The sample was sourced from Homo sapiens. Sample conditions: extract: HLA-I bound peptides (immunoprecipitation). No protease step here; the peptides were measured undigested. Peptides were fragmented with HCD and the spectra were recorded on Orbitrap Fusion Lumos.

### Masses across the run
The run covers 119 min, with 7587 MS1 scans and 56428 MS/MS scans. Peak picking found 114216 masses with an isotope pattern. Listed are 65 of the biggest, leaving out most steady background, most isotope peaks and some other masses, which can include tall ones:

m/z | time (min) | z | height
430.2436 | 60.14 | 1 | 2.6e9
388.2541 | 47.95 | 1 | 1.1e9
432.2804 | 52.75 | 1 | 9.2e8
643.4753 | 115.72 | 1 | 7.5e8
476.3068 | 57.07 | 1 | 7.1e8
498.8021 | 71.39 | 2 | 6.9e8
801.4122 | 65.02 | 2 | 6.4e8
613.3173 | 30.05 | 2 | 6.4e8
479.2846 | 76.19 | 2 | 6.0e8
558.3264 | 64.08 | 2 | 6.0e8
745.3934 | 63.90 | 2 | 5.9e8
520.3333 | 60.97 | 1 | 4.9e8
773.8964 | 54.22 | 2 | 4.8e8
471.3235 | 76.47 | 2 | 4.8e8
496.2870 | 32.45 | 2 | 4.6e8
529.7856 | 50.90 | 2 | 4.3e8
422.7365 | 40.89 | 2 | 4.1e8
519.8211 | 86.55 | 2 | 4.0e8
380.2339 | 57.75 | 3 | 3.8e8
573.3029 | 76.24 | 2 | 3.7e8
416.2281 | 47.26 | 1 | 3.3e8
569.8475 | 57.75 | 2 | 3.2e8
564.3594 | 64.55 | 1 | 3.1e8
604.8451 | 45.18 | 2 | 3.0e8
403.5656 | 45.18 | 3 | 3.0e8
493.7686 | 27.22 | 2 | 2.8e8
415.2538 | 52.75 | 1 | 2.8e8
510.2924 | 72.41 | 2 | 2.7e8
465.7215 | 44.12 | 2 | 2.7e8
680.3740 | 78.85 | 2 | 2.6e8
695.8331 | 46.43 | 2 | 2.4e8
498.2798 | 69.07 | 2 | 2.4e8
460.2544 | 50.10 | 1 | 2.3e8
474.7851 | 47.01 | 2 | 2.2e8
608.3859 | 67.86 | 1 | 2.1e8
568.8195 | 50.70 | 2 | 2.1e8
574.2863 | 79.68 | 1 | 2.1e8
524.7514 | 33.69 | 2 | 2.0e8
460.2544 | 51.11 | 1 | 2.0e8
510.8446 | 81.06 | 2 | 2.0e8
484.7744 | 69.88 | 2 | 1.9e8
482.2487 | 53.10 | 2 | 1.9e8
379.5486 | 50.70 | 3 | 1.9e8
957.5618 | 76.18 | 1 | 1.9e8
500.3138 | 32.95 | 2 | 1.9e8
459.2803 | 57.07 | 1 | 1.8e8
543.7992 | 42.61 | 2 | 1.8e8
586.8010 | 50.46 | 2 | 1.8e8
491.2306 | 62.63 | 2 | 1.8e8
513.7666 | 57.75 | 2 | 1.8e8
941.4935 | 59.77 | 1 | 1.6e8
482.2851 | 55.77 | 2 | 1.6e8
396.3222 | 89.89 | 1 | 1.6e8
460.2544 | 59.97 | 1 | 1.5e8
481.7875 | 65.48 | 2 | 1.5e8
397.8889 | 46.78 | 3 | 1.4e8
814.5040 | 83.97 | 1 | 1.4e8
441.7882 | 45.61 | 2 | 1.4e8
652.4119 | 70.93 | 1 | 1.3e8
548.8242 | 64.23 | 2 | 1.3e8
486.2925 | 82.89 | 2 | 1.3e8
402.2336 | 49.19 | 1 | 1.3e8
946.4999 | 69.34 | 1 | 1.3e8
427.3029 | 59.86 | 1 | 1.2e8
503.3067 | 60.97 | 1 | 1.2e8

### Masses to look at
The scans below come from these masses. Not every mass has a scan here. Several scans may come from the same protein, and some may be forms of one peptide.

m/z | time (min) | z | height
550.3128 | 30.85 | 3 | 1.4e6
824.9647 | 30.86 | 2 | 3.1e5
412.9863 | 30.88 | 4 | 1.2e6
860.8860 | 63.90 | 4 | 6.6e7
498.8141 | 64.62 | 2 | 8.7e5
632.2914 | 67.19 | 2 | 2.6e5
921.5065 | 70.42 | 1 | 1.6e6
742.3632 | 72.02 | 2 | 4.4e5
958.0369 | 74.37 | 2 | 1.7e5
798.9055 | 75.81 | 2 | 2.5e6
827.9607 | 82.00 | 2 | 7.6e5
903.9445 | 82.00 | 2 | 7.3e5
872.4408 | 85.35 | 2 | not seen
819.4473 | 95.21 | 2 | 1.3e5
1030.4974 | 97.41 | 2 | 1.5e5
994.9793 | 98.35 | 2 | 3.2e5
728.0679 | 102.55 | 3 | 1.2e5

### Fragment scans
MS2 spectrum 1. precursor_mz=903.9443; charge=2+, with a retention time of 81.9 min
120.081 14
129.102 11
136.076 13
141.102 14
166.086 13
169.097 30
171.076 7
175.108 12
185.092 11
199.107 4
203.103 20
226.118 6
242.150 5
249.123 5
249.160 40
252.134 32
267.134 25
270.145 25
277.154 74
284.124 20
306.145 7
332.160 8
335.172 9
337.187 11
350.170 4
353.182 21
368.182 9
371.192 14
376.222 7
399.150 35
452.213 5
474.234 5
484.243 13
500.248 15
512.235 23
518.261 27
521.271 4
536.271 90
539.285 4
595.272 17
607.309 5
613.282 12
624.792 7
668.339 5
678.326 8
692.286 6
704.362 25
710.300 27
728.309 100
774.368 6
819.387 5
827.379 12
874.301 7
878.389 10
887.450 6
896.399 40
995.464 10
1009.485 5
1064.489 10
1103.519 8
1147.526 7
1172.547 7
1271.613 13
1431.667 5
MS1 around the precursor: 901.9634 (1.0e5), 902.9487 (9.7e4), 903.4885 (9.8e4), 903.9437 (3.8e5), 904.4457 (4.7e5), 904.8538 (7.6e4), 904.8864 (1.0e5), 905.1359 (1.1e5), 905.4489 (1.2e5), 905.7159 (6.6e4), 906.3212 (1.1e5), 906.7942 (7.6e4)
Peak assignments: 166.086 y1 +F | 267.134 y2 +T | 368.182 y3 +T | 536.271 y5 +PA | 607.309 y6 +A | 704.362 y7 +P | 819.387 y8 +D | 1431.667 y14 | 277.154 b2 +IY | 376.222 b3 +V | 774.368 b7 | 887.450 b8 +L | 1103.519 b10 +TD | 1271.613 b12 +PA | 249.123 y2-H2O | 350.170 y3-H2O | 518.261 y5-H2O | 249.160 a2 | 252.134 PAT-H2O internal | 270.145 PAT internal | 284.124 PAD internal | 337.187 PAPA internal | 371.192 PATT internal | 399.150 PADD internal | 512.235 PADDL internal | 539.285 PAPATT internal | 613.282 PADDLT internal | 120.081 imm F | 136.076 imm Y
Proposed peptide: IYVPADDLTDPAPATTF
Assignment confidence: very high, 99%
From: ATP synthase F(1) complex subunit beta, mitochondrial (ATP5F1B, P06576)

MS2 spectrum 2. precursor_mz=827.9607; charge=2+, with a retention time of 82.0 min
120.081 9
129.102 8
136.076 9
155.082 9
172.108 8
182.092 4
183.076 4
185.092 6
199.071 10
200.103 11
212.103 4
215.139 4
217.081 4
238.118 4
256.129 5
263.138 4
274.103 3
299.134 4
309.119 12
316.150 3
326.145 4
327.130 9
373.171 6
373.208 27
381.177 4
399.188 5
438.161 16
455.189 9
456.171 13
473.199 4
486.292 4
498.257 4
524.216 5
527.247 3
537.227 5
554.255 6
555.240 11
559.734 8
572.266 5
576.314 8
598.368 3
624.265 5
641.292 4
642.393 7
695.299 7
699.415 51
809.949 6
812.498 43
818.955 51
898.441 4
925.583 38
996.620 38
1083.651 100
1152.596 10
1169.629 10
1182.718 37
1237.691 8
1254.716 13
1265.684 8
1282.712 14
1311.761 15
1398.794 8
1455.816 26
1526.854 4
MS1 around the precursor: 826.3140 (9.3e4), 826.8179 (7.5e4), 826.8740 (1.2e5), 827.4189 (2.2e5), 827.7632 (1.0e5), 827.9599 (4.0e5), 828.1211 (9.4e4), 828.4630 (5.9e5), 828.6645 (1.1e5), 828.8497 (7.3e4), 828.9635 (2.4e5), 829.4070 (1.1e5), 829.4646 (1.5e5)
Peak assignments: 373.208 y4 | 486.292 y5 +I | 642.393 y6 +R | 699.415 y7 +G | 812.498 y8 +L | 925.583 y9 +L | 996.620 y10 +A | 1083.651 y11 +S | 1182.718 y12 +V | 1311.761 y13 +E | 1398.794 y14 +S | 1455.816 y15 +G | 1526.854 y16 +A | 200.103 b2 +QA | 473.199 b5 +GSE | 572.266 b6 +V | 1169.629 b12 | 1282.712 b13 +I | 182.092 b2-H2O | 183.076 b2-NH3 | 326.145 b4-H2O | 327.130 b4-NH3 | 455.189 b5-H2O | 456.171 b5-NH3 | 554.255 b6-H2O | 555.240 b6-NH3 | 641.292 b7-H2O | 1152.596 b12-NH3 | 576.314 b12-H2O^2 | 1265.684 b13-NH3 | 172.108 a2 | 1254.716 a13 | 818.955 parent-H2O^2 | 185.092 PS internal | 199.071 SE-H2O internal | 217.081 SE internal | 238.118 PSA-H2O internal | 256.129 PSA internal | 274.103 GSE internal | 316.150 SEV internal | 373.171 GSEV internal
Proposed peptide: QAGSEVSALLGRIPSAV
Assignment confidence: very high, 99%
From: ATP synthase F(1) complex subunit beta, mitochondrial (ATP5F1B, P06576)

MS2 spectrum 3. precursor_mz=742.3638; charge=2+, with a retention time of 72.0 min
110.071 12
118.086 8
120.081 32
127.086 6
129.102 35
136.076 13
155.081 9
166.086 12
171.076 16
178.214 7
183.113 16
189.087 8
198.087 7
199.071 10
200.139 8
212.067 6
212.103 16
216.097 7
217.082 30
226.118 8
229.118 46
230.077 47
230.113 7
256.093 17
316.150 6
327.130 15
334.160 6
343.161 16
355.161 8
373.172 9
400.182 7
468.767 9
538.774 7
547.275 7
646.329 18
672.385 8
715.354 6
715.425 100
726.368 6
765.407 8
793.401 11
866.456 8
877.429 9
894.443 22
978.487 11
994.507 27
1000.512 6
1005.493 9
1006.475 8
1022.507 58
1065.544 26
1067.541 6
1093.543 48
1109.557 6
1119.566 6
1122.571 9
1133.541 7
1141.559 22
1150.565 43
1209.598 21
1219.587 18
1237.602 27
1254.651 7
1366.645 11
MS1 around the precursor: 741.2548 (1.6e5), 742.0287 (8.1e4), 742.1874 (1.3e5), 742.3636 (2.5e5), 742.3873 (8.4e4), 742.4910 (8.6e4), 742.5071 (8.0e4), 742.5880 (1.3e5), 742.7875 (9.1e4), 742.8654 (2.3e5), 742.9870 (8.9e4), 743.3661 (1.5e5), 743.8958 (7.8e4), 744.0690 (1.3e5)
Peak assignments: 118.086 y1 +V | 334.160 y3 +SE | 994.507 y9 | 1141.559 y10 +F | 1254.651 y11 +I | 230.077 b2 +DN | 343.161 b3 +I | 646.329 b5 +FR | 793.401 b6 +F | 894.443 b7 +T | 1022.507 b8 +Q | 1093.543 b9 +A | 547.275 b9^2 | 1150.565 b10 +G | 1237.602 b11 +S | 1366.645 b12 +E | 229.118 y2-H2O | 316.150 y3-H2O | 373.172 y4-H2O | 212.067 b2-H2O | 877.429 b7-NH3 | 1005.493 b8-NH3 | 1133.541 b10-NH3 | 1219.587 b11-H2O | 765.407 a6 | 866.456 a7 | 1065.544 a9 | 1122.571 a10 | 1209.598 a11 | 189.087 SE-CO internal | 198.087 AGS-H2O internal | 199.071 SE-H2O internal | 212.103 TQ-H2O internal | 216.097 AGS internal | 217.082 SE internal | 230.113 TQ internal | 120.081 imm F
Proposed peptide: DNIFRFTQAGSEV
Assignment confidence: very high, 99%
From: ATP synthase F(1) complex subunit beta, mitochondrial (ATP5F1B, P06576)

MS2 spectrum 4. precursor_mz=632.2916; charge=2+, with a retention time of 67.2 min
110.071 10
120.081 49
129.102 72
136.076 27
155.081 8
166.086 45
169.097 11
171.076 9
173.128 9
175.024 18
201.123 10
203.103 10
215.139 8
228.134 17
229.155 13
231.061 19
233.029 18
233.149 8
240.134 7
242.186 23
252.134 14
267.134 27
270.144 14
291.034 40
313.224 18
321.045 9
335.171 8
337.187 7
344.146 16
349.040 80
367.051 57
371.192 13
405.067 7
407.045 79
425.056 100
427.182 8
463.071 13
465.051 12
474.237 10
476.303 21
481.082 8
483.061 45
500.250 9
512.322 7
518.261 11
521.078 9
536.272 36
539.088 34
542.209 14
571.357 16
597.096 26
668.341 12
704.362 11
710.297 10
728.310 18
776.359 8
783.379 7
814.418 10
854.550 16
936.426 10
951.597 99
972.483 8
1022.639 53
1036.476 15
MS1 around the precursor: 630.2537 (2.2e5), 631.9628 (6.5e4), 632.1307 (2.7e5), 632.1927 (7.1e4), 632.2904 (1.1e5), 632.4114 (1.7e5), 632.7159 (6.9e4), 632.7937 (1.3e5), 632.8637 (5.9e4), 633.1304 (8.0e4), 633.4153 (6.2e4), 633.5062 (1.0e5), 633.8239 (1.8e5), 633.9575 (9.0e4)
Compared with scan 1, this peptide measures about 543.31 Da lighter. Recurring here: that scan's y1, y2, y5 and y7. Shifted by that mass: scan 1's b7 to 231.061 (b2 here), b8 to 344.146 (b3 here), b12 to 728.310 (b7 here).
Peak assignments: 166.086 y1 +F | 267.134 y2 +T | 536.272 y5 +PAT | 704.362 y7 +PA | 231.061 b2 +DD | 344.146 b3 +L | 728.310 b7 | 518.261 y5-H2O | 427.182 b4-H2O | 542.209 b5-H2O | 710.297 b7-H2O | 120.081 imm F
Proposed peptide: DDLTDPAPATTF
Assignment confidence: very high, 98%
From: ATP synthase F(1) complex subunit beta, mitochondrial (ATP5F1B, P06576)

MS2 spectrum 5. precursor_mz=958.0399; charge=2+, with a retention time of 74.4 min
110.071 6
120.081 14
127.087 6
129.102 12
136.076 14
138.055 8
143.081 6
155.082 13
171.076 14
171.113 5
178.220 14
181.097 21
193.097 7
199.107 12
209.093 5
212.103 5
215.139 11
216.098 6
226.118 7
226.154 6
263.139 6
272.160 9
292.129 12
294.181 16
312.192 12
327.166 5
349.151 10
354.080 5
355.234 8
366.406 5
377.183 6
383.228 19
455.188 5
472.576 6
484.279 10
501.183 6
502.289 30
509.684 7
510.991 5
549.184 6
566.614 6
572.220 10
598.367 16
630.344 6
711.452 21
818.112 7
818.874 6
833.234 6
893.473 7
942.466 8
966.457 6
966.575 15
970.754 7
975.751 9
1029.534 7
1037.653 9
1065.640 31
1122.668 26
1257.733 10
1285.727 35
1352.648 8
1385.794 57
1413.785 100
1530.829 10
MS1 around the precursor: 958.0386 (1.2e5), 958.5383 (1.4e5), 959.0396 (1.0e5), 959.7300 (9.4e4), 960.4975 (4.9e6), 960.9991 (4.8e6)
Peak assignments: 502.289 y5 | 630.344 y6 +Q | 1530.829 y15 | 272.160 b3 +SAL | 598.367 b6 +LGR | 711.452 b7 +I | 966.575 b10 +PSA | 1065.640 b11 +V | 1122.668 b12 +G | 1285.727 b13 +Y | 1413.785 b14 +Q | 484.279 y5-H2O | 1037.653 a11 | 1257.733 a13 | 1385.794 a14 | 171.113 LG internal | 181.097 PT-H2O internal | 199.107 PT internal | 215.139 TL internal | 226.118 QP internal | 292.129 YQ internal | 294.181 PTL-H2O internal | 312.192 PTL internal | 327.166 QPT internal | 349.151 GYQ internal | 355.234 ALLG internal | 383.228 PTLA internal | 136.076 imm Y
Proposed peptide: SALLGRIPSAVGYQPTLAT
Assignment confidence: very high, 98%
From: ATP synthase F(1) complex subunit beta, mitochondrial (ATP5F1B, P06576)

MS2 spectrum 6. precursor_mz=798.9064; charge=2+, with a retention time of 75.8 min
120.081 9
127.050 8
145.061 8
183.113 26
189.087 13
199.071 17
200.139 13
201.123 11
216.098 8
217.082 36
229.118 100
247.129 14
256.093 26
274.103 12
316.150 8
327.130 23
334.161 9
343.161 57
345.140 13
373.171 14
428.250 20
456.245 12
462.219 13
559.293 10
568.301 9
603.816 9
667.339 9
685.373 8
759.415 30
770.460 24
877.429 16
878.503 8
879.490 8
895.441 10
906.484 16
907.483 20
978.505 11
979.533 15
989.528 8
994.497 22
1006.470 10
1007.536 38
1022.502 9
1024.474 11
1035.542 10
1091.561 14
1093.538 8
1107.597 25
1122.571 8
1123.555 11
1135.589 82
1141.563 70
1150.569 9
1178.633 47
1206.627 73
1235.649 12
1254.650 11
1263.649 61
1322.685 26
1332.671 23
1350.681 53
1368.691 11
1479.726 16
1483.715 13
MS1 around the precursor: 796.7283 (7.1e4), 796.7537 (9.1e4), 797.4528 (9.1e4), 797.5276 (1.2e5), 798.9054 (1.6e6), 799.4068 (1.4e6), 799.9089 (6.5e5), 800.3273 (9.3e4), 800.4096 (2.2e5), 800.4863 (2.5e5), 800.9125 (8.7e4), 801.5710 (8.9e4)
Against scan 3, this peptide measures about 113.09 Da heavier. The peaks in common include that scan's y3, y9, y10 and y11. Moved by the same mass: scan 3's b2 to 343.161 (b3 here), b3 to 456.245 (b4 here), b5 to 759.415 (b6 here), b6 to 906.484 (b7 here), b7 to 1007.536 (b8 here).
Peak assignments: 247.129 y2 +EV | 334.161 y3 +S | 462.219 y5 +AG | 994.497 y9 | 1141.563 y10 +F | 1254.650 y11 +I | 1368.691 y12 +N | 1483.715 y13 +D | 229.118 b2 +ID | 343.161 b3 +N | 456.245 b4 +I | 759.415 b6 +FR | 906.484 b7 +F | 1007.536 b8 +T | 1135.589 b9 +Q | 568.301 b9^2 | 1206.627 b10 +A | 603.816 b10^2 | 1263.649 b11 +G | 1350.681 b12 +S | 1479.726 b13 +E | 316.150 y3-H2O | 373.171 y4-H2O | 1123.555 y10-H2O | 989.528 b8-H2O | 559.293 b9-H2O^2 | 1332.671 b12-H2O | 201.123 a2 | 428.250 a4 | 979.533 a8 | 1107.597 a9 | 1178.633 a10 | 1235.649 a11 | 1322.685 a12 | 127.050 GS-H2O internal | 145.061 GS internal | 189.087 SE-CO internal | 199.071 SE-H2O internal | 216.098 AGS internal | 217.082 SE internal | 256.093 GSE-H2O internal | 274.103 GSE internal | 345.140 AGSE internal | 120.081 imm F
Proposed peptide: IDNIFRFTQAGSEV
Assignment confidence: very high, 99%
From: ATP synthase F(1) complex subunit beta, mitochondrial (ATP5F1B, P06576)

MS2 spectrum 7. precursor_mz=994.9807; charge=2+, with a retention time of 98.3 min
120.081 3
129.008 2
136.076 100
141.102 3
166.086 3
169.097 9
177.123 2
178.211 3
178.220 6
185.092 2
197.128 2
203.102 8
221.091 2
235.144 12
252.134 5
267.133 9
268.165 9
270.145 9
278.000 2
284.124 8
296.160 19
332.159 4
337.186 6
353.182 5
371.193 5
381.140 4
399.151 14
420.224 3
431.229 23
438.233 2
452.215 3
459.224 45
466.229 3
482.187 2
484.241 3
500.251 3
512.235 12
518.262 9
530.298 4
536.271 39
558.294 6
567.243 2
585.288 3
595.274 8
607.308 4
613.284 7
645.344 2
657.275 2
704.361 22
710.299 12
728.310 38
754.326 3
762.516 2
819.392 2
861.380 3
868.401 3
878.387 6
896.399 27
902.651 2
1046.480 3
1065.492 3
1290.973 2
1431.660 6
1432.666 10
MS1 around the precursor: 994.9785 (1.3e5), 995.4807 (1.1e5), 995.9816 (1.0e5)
Relative to scan 1, the neutral mass is about 182.07 Da heavier. Shared peaks include that scan's y1, y2, y5, y6, y7, y8 and y14. Shifted by that mass: that scan's b2 to 459.224 (b4 here), b3 to 558.294 (b5 here).
Peak assignments: 166.086 y1 +F | 267.133 y2 +T | 536.271 y5 +PAT | 607.308 y6 +A | 704.361 y7 +P | 819.392 y8 +D | 1431.660 y14 | 296.160 b3 +(-17.03)-QAI | 459.224 b4 +Y | 558.294 b5 +V | 518.262 y5-H2O | 268.165 a3 | 431.229 a4 | 530.298 a5 | 141.102 PA-CO internal | 169.097 PA internal | 185.092 TT-H2O internal | 197.128 VP internal | 203.102 TT internal | 252.134 PAT-H2O internal | 270.145 PAT internal | 284.124 PAD internal | 337.186 PAPA internal | 371.193 PATT internal | 399.151 PADD internal | 438.233 PAPAT internal | 512.235 PADDL internal | 613.284 PADDLT internal | 120.081 imm F | 136.076 imm Y | 1432.666 y14 13C
Proposed peptide: (-17.03)-QAIYVPADDLTDPAPATTF
Assignment confidence: very high, 99%
From: ATP synthase F(1) complex subunit beta, mitochondrial (ATP5F1B, P06576)

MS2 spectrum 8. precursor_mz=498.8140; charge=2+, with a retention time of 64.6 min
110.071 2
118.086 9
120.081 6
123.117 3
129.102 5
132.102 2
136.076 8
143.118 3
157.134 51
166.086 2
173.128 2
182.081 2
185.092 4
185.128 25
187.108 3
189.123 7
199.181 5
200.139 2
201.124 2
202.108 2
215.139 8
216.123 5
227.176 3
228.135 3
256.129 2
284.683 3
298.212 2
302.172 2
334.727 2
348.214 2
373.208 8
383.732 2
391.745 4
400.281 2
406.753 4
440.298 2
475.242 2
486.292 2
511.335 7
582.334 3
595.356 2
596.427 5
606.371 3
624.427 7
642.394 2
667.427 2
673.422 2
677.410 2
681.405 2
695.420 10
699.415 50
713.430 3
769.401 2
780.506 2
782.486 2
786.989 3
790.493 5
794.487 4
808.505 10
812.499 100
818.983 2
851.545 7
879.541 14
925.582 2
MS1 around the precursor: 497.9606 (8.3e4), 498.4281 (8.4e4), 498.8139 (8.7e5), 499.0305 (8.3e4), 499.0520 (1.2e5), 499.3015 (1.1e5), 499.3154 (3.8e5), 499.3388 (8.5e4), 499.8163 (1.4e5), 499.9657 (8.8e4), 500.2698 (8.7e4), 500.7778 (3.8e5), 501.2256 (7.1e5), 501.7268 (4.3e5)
Compared with scan 2, the neutral mass is about 658.29 Da lighter. Shared peaks include that scan's y4, y5, y6, y7, y8 and y9. Moved by the same mass: scan 2's b12 to 511.335 (b5 here).
Peak assignments: 118.086 y1 +V | 189.123 y2 +A | 373.208 y4 +PS | 486.292 y5 +I | 642.394 y6 +R | 699.415 y7 +G | 812.499 y8 +L | 406.753 y8^2 | 925.582 y9 +L | 185.128 b2 +AL | 298.212 b3 +L | 511.335 b5 +GR | 808.505 b8 +IPS | 879.541 b9 +A | 681.405 y7-H2O | 794.487 y8-H2O | 790.493 b8-H2O | 157.134 a2 | 780.506 a8 | 851.545 a9 | 185.092 PS internal | 199.181 LL-CO internal | 227.176 LL internal | 256.129 PSA internal | 440.298 LLGR internal
Proposed peptide: ALLGRIPSAV
Assignment confidence: very high, 99%
From: ATP synthase F(1) complex subunit beta, mitochondrial (ATP5F1B, P06576)

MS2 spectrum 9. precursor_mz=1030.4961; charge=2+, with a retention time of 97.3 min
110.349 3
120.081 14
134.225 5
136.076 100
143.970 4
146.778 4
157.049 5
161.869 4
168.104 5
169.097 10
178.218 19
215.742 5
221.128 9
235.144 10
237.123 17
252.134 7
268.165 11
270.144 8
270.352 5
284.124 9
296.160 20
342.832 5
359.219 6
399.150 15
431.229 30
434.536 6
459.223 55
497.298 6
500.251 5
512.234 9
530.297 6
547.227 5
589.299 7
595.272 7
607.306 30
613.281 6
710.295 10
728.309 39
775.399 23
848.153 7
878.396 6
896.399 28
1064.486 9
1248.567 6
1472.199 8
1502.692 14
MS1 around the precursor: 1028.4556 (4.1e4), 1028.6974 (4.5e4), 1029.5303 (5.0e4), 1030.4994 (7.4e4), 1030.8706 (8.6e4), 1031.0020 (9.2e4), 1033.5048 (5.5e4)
Compared with scan 7, this peptide measures about 71.03 Da heavier. Shared peaks include scan 7's b3 and b4. Shifted by that mass: that scan's y1 to 237.123 (y2 here), y5 to 607.306 (y6 here), y7 to 775.399 (y8 here), y14 to 1502.692 (y15 here).
Peak assignments: 237.123 y2 +FA | 607.306 y6 | 775.399 y8 +PA | 1502.692 y15 | 296.160 b3 +(-17.03)-QAI | 459.223 b4 +Y | 589.299 y6-H2O | 268.165 a3 | 431.229 a4 | 169.097 PA internal | 252.134 PAT-H2O internal | 270.144 PAT internal | 284.124 PAD internal | 399.150 PADD internal | 512.234 PADDL internal | 613.281 PADDLT internal | 120.081 imm F | 136.076 imm Y
Proposed peptide: (-17.03)-QAIYVPADDLTDPAPATTFA
Assignment confidence: high, 90%
From: ATP synthase F(1) complex subunit beta, mitochondrial (ATP5F1B, P06576)

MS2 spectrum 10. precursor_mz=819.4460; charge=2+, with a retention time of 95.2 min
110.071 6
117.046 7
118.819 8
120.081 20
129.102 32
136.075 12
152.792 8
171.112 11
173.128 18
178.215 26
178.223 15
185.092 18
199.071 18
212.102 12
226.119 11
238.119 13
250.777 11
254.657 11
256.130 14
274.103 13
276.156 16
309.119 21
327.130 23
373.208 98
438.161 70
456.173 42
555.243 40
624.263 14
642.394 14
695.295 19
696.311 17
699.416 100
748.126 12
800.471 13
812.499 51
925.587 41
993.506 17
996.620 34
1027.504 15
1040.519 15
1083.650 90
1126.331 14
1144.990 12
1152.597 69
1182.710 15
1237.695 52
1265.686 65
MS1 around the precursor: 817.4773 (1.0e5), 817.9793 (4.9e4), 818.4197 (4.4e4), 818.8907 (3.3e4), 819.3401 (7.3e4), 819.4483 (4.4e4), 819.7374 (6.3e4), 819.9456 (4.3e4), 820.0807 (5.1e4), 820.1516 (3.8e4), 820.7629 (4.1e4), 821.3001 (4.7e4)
Relative to scan 2, the neutral mass is about 17.03 Da lighter. The peaks in common include that scan's y4, y6, y7, y8, y9, y10, y11 and y12. Moved by the same mass: that scan's b5 to 456.173, b6 to 555.243, b12 to 1152.597, b13 to 1265.686.
Peak assignments: 276.156 y3 +SAV | 373.208 y4 +P | 642.394 y6 +RI | 699.416 y7 +G | 812.499 y8 +L | 925.587 y9 +L | 996.620 y10 +A | 1083.650 y11 +S | 1182.710 y12 +V | 327.130 b4 | 456.173 b5 +E | 555.243 b6 +V | 1152.597 b12 | 1265.686 b13 +I | 171.112 y2-H2O | 309.119 b4-H2O | 438.161 b5-H2O | 624.263 b7-H2O | 695.295 b8-H2O | 212.102 a3 | 1237.695 a13 | 185.092 PS internal | 238.119 PSA-H2O internal | 256.130 PSA internal | 274.103 GSE internal
Proposed peptide: (-17.03)-QAGSEVSALLGRIPSAV
Assignment confidence: very high, 99%
From: ATP synthase F(1) complex subunit beta, mitochondrial (ATP5F1B, P06576)

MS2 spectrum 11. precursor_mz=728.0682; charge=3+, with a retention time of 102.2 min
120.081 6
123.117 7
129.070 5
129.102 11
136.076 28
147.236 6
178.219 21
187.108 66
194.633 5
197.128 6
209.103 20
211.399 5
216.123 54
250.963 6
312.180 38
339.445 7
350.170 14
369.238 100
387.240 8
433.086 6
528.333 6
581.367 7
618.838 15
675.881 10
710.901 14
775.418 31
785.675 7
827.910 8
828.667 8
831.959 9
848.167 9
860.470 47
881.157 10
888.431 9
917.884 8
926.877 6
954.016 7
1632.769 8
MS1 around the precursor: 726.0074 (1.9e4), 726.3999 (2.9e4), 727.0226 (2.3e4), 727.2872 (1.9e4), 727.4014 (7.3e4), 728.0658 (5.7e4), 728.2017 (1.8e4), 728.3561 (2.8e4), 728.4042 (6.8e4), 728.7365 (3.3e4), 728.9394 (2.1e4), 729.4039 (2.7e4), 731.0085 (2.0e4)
Peak assignments: 187.108 y2 +PA | 350.170 y3 +Y | 209.103 b2 +AH | 618.838 b12^2 | 710.901 b14^2 +IA | 775.418 b15^2 +E | 831.959 b16^2 +L | 860.470 b17^2 +G | 136.076 imm Y
Proposed peptide: AHLDATTVLSRAIAELGIYPA
Assignment confidence: high, 90%
From: ATP synthase F(1) complex subunit beta, mitochondrial (ATP5F1B, P06576)

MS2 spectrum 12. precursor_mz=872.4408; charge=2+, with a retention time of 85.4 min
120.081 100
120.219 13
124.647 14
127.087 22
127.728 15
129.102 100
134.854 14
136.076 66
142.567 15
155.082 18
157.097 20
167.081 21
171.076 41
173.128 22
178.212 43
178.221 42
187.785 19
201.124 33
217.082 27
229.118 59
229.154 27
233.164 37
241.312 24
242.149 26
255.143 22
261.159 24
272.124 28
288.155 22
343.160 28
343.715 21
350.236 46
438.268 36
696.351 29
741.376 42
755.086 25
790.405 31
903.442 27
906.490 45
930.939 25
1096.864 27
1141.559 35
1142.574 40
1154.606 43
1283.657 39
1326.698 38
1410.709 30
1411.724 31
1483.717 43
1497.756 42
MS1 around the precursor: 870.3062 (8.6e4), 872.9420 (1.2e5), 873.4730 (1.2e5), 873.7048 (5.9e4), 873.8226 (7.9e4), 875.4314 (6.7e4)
Compared with scan 6, the neutral mass is about 147.07 Da heavier. Recurring here: that scan's y10 and y13. Moved by the same mass: that scan's b6 to 906.490 (b7 here), b8 to 1154.606 (b9 here), b11 to 1410.709 (b12 here), b12 to 1497.756 (b13 here).
Peak assignments: 1141.559 y10 | 1483.717 y13 +DNI | 261.159 b2 +FI | 906.490 b7 | 1154.606 b9 +FT | 1410.709 b12 +QAG | 1497.756 b13 +S | 229.118 y2-H2O | 790.405 y14-NH3^2 | 233.164 a2 | 343.160 IDN internal | 120.081 imm F
Proposed peptide: FIDNIFRFTQAGSEV
Assignment confidence: high, 90%
From: ATP synthase F(1) complex subunit beta, mitochondrial (ATP5F1B, P06576)

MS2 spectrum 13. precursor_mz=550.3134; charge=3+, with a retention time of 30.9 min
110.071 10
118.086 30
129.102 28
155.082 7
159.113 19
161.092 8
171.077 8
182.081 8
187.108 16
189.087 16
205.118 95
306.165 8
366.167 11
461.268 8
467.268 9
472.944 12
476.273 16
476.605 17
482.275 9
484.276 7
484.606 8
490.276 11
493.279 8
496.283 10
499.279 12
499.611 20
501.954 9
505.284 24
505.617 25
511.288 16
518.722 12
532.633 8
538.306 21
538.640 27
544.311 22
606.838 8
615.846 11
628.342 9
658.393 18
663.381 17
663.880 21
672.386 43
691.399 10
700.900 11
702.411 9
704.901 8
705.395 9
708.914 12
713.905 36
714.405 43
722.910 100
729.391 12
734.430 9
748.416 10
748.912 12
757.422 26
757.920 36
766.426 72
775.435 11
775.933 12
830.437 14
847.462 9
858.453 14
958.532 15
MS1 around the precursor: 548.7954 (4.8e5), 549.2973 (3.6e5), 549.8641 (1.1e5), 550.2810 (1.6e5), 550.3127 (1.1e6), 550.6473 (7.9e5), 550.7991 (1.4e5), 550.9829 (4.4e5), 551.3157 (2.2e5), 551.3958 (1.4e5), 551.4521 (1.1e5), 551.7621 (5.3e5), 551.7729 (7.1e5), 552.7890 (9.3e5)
Peak assignments: 118.086 y1 +V | 205.118 y2 +S | 306.165 y3 +T | 691.399 y7 | 628.342 b5 | 729.391 b6 +T | 830.437 b7 +T | 958.532 b8 +K | 615.846 b11^2 +KGS | 672.386 b12^2 +I | 722.910 b13^2 +T | 766.426 b14^2 +S | 187.108 y2-H2O | 606.838 b11-H2O^2 | 663.381 b12-H2O^2 | 713.905 b13-H2O^2 | 757.422 b14-H2O^2 | 757.920 b14-NH3^2 | 544.311 parent-H2O^3 | 161.092 TS-CO internal | 171.077 TS-H2O internal | 189.087 TS internal | 663.880 b12-H2O^2 13C | 714.405 b13-H2O^2 13C
Proposed peptide: QERITTTKKGSITSV
Assignment confidence: very high, 99%
From: ATP synthase F(1) complex subunit beta, mitochondrial (ATP5F1B, P06576)

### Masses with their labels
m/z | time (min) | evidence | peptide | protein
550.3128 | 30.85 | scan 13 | QERITTTKKGSITSV | ATP5F1B
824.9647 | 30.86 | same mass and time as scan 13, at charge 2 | QERITTTKKGSITSV | ATP5F1B
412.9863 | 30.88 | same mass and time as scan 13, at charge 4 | QERITTTKKGSITSV | ATP5F1B
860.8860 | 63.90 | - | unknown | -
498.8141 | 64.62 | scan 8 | ALLGRIPSAV | ATP5F1B
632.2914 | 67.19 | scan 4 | DDLTDPAPATTF | ATP5F1B
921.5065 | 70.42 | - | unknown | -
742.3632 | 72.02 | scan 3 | DNIFRFTQAGSEV | ATP5F1B
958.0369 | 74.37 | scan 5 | SALLGRIPSAVGYQPTLAT | ATP5F1B
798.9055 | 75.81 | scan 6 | IDNIFRFTQAGSEV | ATP5F1B
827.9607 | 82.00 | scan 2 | QAGSEVSALLGRIPSAV | ATP5F1B
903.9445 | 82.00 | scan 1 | IYVPADDLTDPAPATTF | ATP5F1B
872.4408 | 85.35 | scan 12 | FIDNIFRFTQAGSEV | ATP5F1B
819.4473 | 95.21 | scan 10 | (-17.03)-QAGSEVSALLGRIPSAV | ATP5F1B
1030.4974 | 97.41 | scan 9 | (-17.03)-QAIYVPADDLTDPAPATTFA | ATP5F1B
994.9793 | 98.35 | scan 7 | (-17.03)-QAIYVPADDLTDPAPATTF | ATP5F1B
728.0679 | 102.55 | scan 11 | AHLDATTVLSRAIAELGIYPA | ATP5F1B

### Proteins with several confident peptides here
- Scans 1, 2, 3, 4, 5, 6, 7, 8, 9, 10, 11, 12 and 13: 12 peptides of ATP synthase F(1) complex subunit beta, mitochondrial (ATP5F1B, P06576). These scans cover residues 304-337 and 343-397 of its 529 residues.